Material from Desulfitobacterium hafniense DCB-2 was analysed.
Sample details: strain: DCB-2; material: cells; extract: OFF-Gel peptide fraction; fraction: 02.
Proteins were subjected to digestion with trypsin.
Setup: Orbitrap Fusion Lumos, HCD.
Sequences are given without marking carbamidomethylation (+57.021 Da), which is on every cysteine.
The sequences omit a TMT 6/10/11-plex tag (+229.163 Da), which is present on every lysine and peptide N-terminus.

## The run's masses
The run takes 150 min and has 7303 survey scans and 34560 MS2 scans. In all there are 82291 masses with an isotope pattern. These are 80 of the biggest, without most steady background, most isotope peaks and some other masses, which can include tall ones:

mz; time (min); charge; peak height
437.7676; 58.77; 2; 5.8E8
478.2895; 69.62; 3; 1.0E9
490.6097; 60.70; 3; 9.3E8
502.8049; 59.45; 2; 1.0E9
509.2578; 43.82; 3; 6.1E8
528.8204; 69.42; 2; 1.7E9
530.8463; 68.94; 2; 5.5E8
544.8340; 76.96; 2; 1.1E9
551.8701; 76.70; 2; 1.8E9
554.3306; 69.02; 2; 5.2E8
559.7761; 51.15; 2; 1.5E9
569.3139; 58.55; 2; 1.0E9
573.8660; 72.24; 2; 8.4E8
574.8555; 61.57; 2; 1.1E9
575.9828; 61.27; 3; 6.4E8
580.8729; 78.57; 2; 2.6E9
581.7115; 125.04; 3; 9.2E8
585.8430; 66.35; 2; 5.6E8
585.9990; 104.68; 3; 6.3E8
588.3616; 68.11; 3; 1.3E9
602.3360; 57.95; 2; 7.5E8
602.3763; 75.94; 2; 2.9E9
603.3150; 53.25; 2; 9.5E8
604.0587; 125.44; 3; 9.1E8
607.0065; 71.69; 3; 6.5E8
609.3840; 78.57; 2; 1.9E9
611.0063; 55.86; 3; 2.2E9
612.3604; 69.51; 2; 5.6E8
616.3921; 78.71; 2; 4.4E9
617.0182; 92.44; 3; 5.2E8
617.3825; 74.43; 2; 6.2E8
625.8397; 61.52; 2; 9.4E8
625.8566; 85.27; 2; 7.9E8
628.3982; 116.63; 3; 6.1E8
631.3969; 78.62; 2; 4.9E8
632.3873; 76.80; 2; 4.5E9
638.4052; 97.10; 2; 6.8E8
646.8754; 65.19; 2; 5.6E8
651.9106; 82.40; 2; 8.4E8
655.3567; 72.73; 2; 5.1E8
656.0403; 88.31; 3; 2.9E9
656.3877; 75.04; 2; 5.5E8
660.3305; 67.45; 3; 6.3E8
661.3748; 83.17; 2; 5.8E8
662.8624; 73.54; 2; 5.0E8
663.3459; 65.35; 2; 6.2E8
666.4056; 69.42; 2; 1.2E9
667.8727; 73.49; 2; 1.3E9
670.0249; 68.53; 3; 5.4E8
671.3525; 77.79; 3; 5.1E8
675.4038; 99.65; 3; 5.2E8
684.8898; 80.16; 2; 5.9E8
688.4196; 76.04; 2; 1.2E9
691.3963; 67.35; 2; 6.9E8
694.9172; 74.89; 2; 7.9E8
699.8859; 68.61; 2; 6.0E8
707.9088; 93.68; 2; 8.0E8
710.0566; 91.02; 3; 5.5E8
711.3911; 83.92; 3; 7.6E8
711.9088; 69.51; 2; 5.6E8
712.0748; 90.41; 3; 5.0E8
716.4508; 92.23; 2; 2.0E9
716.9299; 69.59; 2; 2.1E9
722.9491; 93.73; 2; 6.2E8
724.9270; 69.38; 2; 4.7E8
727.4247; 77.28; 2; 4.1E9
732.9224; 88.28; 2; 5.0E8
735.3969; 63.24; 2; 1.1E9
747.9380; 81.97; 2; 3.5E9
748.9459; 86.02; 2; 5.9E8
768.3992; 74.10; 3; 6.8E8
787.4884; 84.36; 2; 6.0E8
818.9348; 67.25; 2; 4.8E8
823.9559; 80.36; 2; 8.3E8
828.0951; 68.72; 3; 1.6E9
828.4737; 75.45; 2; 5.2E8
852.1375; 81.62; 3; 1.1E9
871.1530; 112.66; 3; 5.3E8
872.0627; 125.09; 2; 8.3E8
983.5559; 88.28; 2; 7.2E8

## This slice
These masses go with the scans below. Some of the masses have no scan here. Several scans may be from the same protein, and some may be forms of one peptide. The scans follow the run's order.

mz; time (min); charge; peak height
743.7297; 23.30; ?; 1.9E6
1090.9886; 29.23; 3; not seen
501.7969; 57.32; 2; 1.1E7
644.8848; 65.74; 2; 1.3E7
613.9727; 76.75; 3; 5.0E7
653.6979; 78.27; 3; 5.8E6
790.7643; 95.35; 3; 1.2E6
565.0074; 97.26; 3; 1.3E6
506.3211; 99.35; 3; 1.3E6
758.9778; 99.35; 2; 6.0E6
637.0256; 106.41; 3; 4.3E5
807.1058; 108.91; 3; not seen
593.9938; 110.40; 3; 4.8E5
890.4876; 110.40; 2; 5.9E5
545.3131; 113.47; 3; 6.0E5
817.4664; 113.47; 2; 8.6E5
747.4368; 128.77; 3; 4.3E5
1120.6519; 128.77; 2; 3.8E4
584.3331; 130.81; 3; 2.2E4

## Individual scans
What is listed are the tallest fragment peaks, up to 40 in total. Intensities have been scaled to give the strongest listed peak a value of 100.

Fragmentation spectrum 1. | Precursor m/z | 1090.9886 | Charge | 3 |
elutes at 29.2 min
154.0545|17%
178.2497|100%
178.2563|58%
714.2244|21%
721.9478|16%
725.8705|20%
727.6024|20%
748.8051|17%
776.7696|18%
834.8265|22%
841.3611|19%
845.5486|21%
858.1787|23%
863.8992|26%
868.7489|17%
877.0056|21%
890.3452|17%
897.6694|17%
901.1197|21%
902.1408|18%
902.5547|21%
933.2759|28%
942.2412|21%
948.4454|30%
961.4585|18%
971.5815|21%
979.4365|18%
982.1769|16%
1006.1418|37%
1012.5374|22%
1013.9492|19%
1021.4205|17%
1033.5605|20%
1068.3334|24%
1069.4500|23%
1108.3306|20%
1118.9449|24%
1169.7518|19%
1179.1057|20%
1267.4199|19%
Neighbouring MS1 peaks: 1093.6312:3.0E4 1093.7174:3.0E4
Hits: no reliable match

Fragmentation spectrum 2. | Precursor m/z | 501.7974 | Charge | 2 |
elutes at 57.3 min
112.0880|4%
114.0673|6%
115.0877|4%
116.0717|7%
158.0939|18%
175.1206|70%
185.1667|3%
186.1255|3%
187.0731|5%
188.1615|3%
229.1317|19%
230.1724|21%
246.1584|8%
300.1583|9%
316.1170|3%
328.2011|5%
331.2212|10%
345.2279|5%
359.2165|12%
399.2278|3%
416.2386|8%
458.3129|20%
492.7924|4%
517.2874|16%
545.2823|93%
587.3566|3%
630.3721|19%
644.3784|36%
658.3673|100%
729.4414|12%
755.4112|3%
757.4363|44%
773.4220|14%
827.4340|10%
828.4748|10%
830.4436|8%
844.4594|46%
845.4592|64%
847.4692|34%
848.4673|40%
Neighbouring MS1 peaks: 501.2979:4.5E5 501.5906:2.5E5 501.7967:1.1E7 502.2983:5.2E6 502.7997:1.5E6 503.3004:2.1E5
Hits:
1. EGELVAR | almost certain
Source protein: DNA topoisomerase 3 (topB, B8FZ29)
Explained peaks: y1 at 175.1206 | y2 at 246.1584 | y3 at 345.2279 | y4 at 458.3129 | y5 at 587.3566 | y6 at 644.3784 | b1 at 359.2165 | b2 at 416.2386 | b3 at 545.2823 | b4 at 658.3673 | b5 at 757.4363 | b6 at 828.4748 | y1-NH3 at 158.0939 | y2-NH3 at 229.1317 | y3-NH3 at 328.2011 | a1 at 331.2212 | a3 at 517.2874 | a4 at 630.3721 | a5 at 729.4414 | prec-H2O++ at 492.7924 | internal-GE at 187.0731 | internal-GEL at 300.1583 | internal-GELV at 399.2278 | R-NH3 immonium at 112.0880 | tag ion at 230.1724

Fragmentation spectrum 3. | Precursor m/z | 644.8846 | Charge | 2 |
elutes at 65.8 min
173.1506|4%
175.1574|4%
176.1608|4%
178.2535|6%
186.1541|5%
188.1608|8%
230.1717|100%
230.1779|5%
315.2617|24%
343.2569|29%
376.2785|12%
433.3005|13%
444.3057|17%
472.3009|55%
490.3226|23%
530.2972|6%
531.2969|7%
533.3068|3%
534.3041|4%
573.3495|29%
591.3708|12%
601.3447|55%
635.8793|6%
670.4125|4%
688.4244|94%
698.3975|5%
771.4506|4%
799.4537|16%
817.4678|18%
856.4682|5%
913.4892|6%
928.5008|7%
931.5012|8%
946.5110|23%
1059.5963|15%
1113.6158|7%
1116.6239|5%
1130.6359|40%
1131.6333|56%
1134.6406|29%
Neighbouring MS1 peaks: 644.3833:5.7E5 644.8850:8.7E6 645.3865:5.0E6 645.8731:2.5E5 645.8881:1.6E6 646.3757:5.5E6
Hits:
1. LEEPTGGK | almost certain
Source protein: Methionine import ATP-binding protein MetN (metN, Q24QI5)
Explained peaks: y1 at 376.2785 | y2 at 433.3005 | y3 at 490.3226 | y4 at 591.3708 | y5 at 688.4244 | y6 at 817.4678 | y7 at 946.5110 | b1 at 343.2569 | b2 at 472.3009 | b3 at 601.3447 | b4 at 698.3975 | b5 at 799.4537 | b6 at 856.4682 | b7 at 913.4892 | y5-H2O at 670.4125 | y7-H2O at 928.5008 | a1 at 315.2617 | a2 at 444.3057 | a3 at 573.3495 | a5 at 771.4506 | prec-H2O++ at 635.8793 | tag ion at 230.1717

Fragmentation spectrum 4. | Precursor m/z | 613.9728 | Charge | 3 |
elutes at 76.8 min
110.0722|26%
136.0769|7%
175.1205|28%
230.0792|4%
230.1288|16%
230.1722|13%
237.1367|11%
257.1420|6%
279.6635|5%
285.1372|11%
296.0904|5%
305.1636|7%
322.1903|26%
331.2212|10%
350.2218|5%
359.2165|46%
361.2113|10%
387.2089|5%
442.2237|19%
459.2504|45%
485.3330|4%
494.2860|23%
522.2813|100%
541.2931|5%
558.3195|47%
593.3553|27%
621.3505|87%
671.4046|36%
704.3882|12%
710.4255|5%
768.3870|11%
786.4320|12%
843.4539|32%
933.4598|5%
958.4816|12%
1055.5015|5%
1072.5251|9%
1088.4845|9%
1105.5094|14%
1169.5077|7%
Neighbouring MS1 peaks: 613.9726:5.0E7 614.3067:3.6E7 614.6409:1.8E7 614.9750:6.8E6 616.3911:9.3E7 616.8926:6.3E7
Hits:
1. EYVM[+15.9949]NDGDIVHFR | almost certain
Source protein: Ribosome-binding ATPase YchF (ychF, B8G0J5)
Explained peaks: y1 at 175.1205 | y2 at 322.1903 | y3 at 459.2504 | y3++ at 230.1288 | y4 at 558.3195 | y4++ at 279.6635 | y5 at 671.4046 | y6 at 786.4320 | y7 at 843.4539 | y8 at 958.4816 | y9 at 1072.5251 | b1 at 359.2165 | b2 at 522.2813 | b3 at 621.3505 | b4 at 768.3870 | b8 at 1169.5077 | y2-NH3 at 305.1636 | y3-NH3 at 442.2237 | y4-NH3 at 541.2931 | y9-NH3 at 1055.5015 | b4-CH4SO at 704.3882 | b6-CH4SO at 933.4598 | b8-CH4SO at 1105.5094 | a1 at 331.2212 | a2 at 494.2860 | a3 at 593.3553 | internal-ND at 230.0792 | internal-VH at 237.1367 | internal-HF-CO at 257.1420 | internal-HF at 285.1372 | internal-IVH at 350.2218 | H immonium at 110.0722 | Y immonium at 136.0769 | tag ion at 230.1722

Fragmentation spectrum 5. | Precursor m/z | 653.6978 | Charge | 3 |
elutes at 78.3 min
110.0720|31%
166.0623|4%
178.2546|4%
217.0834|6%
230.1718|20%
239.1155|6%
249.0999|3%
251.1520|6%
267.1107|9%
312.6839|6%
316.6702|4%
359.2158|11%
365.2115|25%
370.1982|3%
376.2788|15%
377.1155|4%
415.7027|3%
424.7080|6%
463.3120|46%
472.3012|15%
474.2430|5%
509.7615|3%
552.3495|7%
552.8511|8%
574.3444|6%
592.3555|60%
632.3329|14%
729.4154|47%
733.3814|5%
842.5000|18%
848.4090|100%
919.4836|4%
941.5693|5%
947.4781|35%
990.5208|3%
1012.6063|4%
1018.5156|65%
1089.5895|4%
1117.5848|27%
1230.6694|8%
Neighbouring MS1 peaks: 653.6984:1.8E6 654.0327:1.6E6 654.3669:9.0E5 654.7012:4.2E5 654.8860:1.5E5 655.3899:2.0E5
Hits:
1. EICTDVAVIHESK | almost certain
Source protein: Methionine import ATP-binding protein MetN (metN, Q24QI5)
Explained peaks: y1 at 376.2788 | y2 at 463.3120 | y3 at 592.3555 | y4 at 729.4154 | y4++ at 365.2115 | y5 at 842.5000 | y6 at 941.5693 | y7 at 1012.6063 | b1 at 359.2158 | b2 at 472.3012 | b3 at 632.3329 | b4 at 733.3814 | b5 at 848.4090 | b6 at 947.4781 | b7 at 1018.5156 | b8 at 1117.5848 | b9 at 1230.6694 | y3-H2O at 574.3444 | a6 at 919.4836 | a7 at 990.5208 | a8 at 1089.5895 | internal-TD at 217.0834 | internal-HE-CO at 239.1155 | internal-HE-H2O at 249.0999 | internal-IH at 251.1520 | internal-HE at 267.1107 | internal-CTD at 377.1155 | H immonium at 110.0720 | tag ion at 230.1718

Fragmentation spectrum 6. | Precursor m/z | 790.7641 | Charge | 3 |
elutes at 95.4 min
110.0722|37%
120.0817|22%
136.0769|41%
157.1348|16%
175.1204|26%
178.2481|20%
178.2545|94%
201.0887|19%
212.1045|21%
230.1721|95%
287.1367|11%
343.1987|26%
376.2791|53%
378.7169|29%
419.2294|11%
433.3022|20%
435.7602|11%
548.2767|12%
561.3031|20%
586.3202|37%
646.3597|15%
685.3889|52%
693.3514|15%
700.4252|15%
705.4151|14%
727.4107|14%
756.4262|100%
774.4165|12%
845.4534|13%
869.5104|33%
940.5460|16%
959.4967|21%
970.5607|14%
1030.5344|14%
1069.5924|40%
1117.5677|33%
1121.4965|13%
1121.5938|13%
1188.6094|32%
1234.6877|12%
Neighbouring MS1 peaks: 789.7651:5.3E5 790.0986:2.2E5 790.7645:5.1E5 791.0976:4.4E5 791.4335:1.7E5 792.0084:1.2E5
Hits:
1. QNNVALAEIASANAQLTQER | almost certain
Source protein: Secretion protein HlyD family protein (Dhaf_2115, B8FS13)
Explained peaks: y1 at 175.1204 | y5 at 646.3597 | y6 at 774.4165 | y7 at 845.4534 | y8 at 959.4967 | y9 at 1030.5344 | y10 at 1117.5677 | y11 at 1188.6094 | b3 at 586.3202 | b4 at 685.3889 | b5 at 756.4262 | b6 at 869.5104 | b7 at 940.5460 | b8 at 1069.5924 | y2-NH3 at 287.1367 | internal-AE at 201.0887 | internal-QLT at 343.1987 | tag ion at 230.1721

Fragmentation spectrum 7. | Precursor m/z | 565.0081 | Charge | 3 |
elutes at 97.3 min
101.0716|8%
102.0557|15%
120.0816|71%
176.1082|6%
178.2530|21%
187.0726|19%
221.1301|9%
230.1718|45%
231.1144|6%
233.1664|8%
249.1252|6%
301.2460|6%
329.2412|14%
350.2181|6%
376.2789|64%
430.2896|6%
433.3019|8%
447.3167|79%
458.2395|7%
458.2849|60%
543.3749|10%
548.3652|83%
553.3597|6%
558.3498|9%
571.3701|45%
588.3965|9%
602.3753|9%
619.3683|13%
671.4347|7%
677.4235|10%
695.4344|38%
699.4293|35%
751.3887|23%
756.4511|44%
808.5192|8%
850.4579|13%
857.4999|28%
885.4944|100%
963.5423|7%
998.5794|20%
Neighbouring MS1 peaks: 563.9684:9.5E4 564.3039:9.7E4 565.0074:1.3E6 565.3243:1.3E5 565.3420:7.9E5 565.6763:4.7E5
Hits:
1. VEIQGELFTAK | almost certain
Source protein: DNA topoisomerase 3 (topB, B8FZ29)
Explained peaks: y1 at 376.2789 | y2 at 447.3167 | y3 at 548.3652 | y4 at 695.4344 | y5 at 808.5192 | b1 at 329.2412 | b2 at 458.2849 | b3 at 571.3701 | b4 at 699.4293 | b5 at 756.4511 | b6 at 885.4944 | b7 at 998.5794 | y4-H2O at 677.4235 | b3-H2O at 553.3597 | a1 at 301.2460 | a2 at 430.2896 | a3 at 543.3749 | a4 at 671.4347 | a6 at 857.4999 | internal-GE at 187.0726 | internal-FT-CO at 221.1301 | internal-FT-H2O at 231.1144 | internal-FT at 249.1252 | Q immonium at 101.0716 | E immonium at 102.0557 | F immonium at 120.0816 | tag ion at 230.1718

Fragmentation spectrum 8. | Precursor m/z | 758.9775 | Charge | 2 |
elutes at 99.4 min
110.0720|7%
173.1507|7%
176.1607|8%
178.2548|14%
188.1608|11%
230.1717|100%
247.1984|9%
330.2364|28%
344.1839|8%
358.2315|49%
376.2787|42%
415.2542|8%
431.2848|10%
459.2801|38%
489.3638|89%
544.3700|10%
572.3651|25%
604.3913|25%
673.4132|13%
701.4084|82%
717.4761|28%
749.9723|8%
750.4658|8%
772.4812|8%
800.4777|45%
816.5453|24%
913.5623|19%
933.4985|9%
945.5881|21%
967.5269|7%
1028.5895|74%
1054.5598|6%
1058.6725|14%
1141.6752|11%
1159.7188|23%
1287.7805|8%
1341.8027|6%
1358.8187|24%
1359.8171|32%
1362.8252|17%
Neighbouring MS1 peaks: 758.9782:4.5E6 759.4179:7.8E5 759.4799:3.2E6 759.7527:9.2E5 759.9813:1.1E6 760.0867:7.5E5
Hits:
1. QTLEVLDLK | almost certain
Source protein: DNA topoisomerase 3 (topB, B8FZ29)
Explained peaks: y1 at 376.2787 | y2 at 489.3638 | y3 at 604.3913 | y4 at 717.4761 | y5 at 816.5453 | y6 at 945.5881 | y7 at 1058.6725 | y8 at 1159.7188 | b1 at 358.2315 | b2 at 459.2801 | b3 at 572.3651 | b4 at 701.4084 | b5 at 800.4777 | b6 at 913.5623 | b7 at 1028.5895 | b8 at 1141.6752 | a1 at 330.2364 | a2 at 431.2848 | a3 at 544.3700 | a4 at 673.4132 | a5 at 772.4812 | prec-H2O++ at 749.9723 | prec-NH3++ at 750.4658 | internal-TLE at 344.1839 | tag ion at 230.1717

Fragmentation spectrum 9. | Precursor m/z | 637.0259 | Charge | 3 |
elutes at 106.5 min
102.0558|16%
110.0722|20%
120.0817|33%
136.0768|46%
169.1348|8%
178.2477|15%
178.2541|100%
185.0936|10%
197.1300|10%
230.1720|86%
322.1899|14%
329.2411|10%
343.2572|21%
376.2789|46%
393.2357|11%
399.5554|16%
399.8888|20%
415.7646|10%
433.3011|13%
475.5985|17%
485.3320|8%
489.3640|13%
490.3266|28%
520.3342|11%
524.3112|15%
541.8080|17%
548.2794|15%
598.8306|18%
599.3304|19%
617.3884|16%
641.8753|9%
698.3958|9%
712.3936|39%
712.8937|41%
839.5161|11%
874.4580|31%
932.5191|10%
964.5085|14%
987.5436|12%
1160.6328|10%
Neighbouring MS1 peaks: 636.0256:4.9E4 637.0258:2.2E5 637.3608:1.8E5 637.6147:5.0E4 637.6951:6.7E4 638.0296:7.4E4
Hits:
1. WSLEELYAAPSGK | almost certain
Source protein: Uncharacterized protein (Dhaf_3279, B8G2E7)
Explained peaks: y1 at 376.2789 | y2 at 433.3011 | y3 at 520.3342 | y4 at 617.3884 | b5 at 874.4580 | b6 at 987.5436 | E immonium at 102.0558 | Y immonium at 136.0768 | tag ion at 230.1720

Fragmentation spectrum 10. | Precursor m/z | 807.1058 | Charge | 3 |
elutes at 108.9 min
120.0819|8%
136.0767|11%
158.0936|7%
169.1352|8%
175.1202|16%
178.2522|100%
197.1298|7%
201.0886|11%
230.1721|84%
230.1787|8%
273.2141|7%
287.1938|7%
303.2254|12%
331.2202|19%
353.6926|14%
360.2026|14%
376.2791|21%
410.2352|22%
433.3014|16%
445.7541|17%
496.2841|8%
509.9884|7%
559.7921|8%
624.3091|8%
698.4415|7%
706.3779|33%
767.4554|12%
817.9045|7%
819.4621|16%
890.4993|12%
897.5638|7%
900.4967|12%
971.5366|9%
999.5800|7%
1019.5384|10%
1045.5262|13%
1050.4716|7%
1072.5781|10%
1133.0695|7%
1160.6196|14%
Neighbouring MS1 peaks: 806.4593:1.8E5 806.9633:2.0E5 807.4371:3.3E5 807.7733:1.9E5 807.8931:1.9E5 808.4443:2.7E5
Hits:
1. YQANLAEAAVSTAAIQLDNAR | highly likely
Source protein: Secretion protein HlyD family protein (Dhaf_2115, B8FS13)
Explained peaks: y1 at 175.1202 | y3 at 360.2026 | y8 at 900.4967 | y9 at 971.5366 | y10 at 1072.5781 | b4 at 706.3779 | b5 at 819.4621 | b6 at 890.4993 | b7 at 1019.5384 | y1-NH3 at 158.0936 | Y immonium at 136.0767 | tag ion at 230.1721

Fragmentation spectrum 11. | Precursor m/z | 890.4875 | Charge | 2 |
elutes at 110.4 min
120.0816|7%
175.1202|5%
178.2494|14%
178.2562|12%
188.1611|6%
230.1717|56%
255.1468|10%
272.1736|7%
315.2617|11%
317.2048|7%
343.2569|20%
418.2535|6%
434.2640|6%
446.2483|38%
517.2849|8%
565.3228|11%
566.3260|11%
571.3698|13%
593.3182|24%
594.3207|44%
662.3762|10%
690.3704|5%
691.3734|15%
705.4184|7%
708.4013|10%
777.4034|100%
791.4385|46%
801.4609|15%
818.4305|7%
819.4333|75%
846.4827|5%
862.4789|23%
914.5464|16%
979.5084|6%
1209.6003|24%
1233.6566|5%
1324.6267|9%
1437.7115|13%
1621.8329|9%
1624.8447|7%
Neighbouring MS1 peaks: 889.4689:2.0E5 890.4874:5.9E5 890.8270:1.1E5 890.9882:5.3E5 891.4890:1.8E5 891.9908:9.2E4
Hits:
1. IIDTELFSCSLPR | almost certain
Source protein: Uncharacterized protein (Dhaf_0589, B8FV09)
Explained peaks: y1 at 175.1202 | y2 at 272.1736 | y8 at 979.5084 | y10 at 1209.6003 | y11 at 1324.6267 | y12 at 1437.7115 | b1 at 343.2569 | b3 at 571.3698 | b5 at 801.4609 | b6 at 914.5464 | y2-NH3 at 255.1468 | a1 at 315.2617 | F immonium at 120.0816 | tag ion at 230.1717

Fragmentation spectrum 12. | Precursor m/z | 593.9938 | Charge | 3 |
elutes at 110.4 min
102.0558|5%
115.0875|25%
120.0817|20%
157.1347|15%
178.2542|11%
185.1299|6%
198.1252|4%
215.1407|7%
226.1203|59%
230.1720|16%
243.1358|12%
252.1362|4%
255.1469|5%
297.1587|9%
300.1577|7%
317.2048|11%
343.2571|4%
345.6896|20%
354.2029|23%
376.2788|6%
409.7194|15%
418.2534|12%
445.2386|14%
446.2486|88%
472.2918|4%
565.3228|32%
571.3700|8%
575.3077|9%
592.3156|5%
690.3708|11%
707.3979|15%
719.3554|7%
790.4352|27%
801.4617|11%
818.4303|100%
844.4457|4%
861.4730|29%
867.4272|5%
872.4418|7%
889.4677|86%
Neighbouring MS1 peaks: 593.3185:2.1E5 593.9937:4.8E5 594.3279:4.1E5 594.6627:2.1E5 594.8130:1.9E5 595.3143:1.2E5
The same neutral mass as scan 11, in a different charge state and at about the same time. Shared peaks include scan 11's b1, b3 and b5.
Hits:
1. IIDTELFSCSLPR | highly likely
Source protein: Uncharacterized protein (Dhaf_0589, B8FV09)
Explained peaks: y4 at 472.2918 | y6 at 719.3554 | b1 at 343.2571 | b3 at 571.3700 | b5 at 801.4617 | y2-NH3 at 255.1469 | E immonium at 102.0558 | F immonium at 120.0817 | tag ion at 230.1720

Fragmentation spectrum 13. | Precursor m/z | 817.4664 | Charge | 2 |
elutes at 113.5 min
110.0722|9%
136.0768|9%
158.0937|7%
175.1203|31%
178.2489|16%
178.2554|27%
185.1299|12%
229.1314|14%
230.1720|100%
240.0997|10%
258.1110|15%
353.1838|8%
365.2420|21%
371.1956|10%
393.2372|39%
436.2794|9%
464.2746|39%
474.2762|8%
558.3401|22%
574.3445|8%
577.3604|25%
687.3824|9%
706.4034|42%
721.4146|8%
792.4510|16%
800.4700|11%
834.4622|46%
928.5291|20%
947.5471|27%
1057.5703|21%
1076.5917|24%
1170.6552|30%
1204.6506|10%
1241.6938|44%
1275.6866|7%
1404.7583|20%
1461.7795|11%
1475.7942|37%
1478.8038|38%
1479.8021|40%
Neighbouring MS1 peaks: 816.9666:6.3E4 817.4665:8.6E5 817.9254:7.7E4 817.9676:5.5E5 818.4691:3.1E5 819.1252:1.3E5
Hits:
1. YALEQLEQALAR | almost certain
Source protein: Secretion protein HlyD family protein (Dhaf_2115, B8FS13)
Explained peaks: y1 at 175.1203 | y5 at 558.3401 | y6 at 687.3824 | y7 at 800.4700 | y8 at 928.5291 | y9 at 1057.5703 | y10 at 1170.6552 | y11 at 1241.6938 | b1 at 393.2372 | b2 at 464.2746 | b3 at 577.3604 | b4 at 706.4034 | b5 at 834.4622 | b6 at 947.5471 | b7 at 1076.5917 | b8 at 1204.6506 | b9 at 1275.6866 | y1-NH3 at 158.0937 | y2-NH3 at 229.1314 | a1 at 365.2420 | a2 at 436.2794 | internal-AL at 185.1299 | internal-EQ-H2O at 240.0997 | internal-EQ at 258.1110 | internal-LEQ-H2O at 353.1838 | internal-LEQ at 371.1956 | Y immonium at 136.0768 | tag ion at 230.1720

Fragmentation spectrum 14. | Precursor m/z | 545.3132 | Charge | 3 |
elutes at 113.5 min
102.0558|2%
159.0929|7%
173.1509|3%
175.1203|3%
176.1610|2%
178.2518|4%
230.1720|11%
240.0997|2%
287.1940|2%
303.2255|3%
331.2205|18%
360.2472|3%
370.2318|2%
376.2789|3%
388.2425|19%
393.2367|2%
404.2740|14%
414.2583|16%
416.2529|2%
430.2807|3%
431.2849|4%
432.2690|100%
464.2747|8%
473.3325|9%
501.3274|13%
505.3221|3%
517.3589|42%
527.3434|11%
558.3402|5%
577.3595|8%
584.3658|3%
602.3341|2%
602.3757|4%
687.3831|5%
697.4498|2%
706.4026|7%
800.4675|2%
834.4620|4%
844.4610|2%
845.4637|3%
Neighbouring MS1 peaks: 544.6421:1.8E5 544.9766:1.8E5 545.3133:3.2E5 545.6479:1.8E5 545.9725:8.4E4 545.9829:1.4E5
Same neutral mass as scan 13, at another charge and at about the same time. Recurring here: scan 13's b2, b3, b4, b5, y1, y5, y6 and y7.
Hits:
1. YALEQLEQALAR | highly likely
Source protein: Secretion protein HlyD family protein (Dhaf_2115, B8FS13)
Explained peaks: y1 at 175.1203 | y4 at 430.2807 | y5 at 558.3402 | y6 at 687.3831 | y7 at 800.4675 | b1 at 393.2367 | b2 at 464.2747 | b3 at 577.3595 | b4 at 706.4026 | b5 at 834.4620 | E immonium at 102.0558 | tag ion at 230.1720

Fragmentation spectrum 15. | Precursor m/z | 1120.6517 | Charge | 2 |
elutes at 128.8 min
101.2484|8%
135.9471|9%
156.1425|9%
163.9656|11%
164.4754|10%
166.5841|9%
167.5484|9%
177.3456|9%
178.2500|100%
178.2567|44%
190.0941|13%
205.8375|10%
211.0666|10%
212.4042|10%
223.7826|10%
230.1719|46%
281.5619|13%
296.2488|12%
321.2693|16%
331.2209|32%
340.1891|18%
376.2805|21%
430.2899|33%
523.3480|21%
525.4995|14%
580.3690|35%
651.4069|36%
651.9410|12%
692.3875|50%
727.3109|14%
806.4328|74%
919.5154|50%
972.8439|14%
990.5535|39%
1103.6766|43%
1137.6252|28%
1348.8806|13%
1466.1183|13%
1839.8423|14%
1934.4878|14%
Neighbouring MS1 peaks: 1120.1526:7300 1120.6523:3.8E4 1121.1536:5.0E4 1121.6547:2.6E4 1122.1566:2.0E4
Hits:
1. TVFDNIAFPLEIAGFK | almost certain
Source protein: Methionine import ATP-binding protein MetN (metN, Q24QI5)
Explained peaks: y1 at 376.2805 | y2 at 523.3480 | y3 at 580.3690 | y4 at 651.4069 | y8 at 1103.6766 | b1 at 331.2209 | b2 at 430.2899 | b4 at 692.3875 | b5 at 806.4328 | b6 at 919.5154 | b7 at 990.5535 | b8 at 1137.6252 | internal-PLE at 340.1891 | tag ion at 230.1719

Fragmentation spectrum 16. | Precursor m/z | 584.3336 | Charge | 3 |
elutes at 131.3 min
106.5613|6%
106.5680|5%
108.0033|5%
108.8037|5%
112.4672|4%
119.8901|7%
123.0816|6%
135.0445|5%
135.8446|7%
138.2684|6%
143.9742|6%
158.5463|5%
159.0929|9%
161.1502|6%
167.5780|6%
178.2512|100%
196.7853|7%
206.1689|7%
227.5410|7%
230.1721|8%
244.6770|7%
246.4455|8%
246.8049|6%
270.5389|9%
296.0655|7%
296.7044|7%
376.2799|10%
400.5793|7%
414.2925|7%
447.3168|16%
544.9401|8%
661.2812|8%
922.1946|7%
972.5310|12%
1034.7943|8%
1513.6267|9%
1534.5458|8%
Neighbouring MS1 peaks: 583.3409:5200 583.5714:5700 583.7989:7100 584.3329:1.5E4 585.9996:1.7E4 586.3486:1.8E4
Hits: unknown

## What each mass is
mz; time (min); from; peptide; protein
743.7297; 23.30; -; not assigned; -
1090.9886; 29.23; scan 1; not assigned; -
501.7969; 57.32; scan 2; EGELVAR; topB
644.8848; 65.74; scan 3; LEEPTGGK; metN
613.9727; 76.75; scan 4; EYVM[+15.9949]NDGDIVHFR; ychF
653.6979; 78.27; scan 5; EICTDVAVIHESK; metN
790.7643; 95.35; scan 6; QNNVALAEIASANAQLTQER; Secretion protein HlyD family protein (B8FS13)
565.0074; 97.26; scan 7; VEIQGELFTAK; topB
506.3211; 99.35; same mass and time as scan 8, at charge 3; QTLEVLDLK; topB
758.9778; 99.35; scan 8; QTLEVLDLK; topB
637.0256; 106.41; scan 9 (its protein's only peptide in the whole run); WSLEELYAAPSGK; Uncharacterized protein (B8G2E7) (rests on one peptide)
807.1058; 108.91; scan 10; YQANLAEAAVSTAAIQLDNAR; Secretion protein HlyD family protein (B8FS13)
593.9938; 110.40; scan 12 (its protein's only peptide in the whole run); IIDTELFSCSLPR; Uncharacterized protein (B8FV09) (rests on one peptide)
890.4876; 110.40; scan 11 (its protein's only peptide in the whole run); IIDTELFSCSLPR; Uncharacterized protein (B8FV09) (rests on one peptide)
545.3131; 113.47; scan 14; YALEQLEQALAR; Secretion protein HlyD family protein (B8FS13)
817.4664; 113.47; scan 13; YALEQLEQALAR; Secretion protein HlyD family protein (B8FS13)
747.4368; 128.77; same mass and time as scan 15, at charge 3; TVFDNIAFPLEIAGFK; metN
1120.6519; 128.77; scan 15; TVFDNIAFPLEIAGFK; metN
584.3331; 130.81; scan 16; not assigned; -

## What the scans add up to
- Scans 2, 7 and 8: 3 peptides of DNA topoisomerase 3 (topB, B8FZ29). These scans cover residues 109-115, 412-422 and 461-469 of its 729 residues.
- Scans 3, 5 and 15: 3 peptides of Methionine import ATP-binding protein MetN (metN, Q24QI5). These scans cover residues 54-61, 98-113 and 206-218 of its 340 residues.
- Scans 6, 10, 13 and 14: 3 peptides of Secretion protein HlyD family protein (Dhaf_2115, B8FS13). These scans cover residues 79-90, 111-130 and 157-177 of its 334 residues.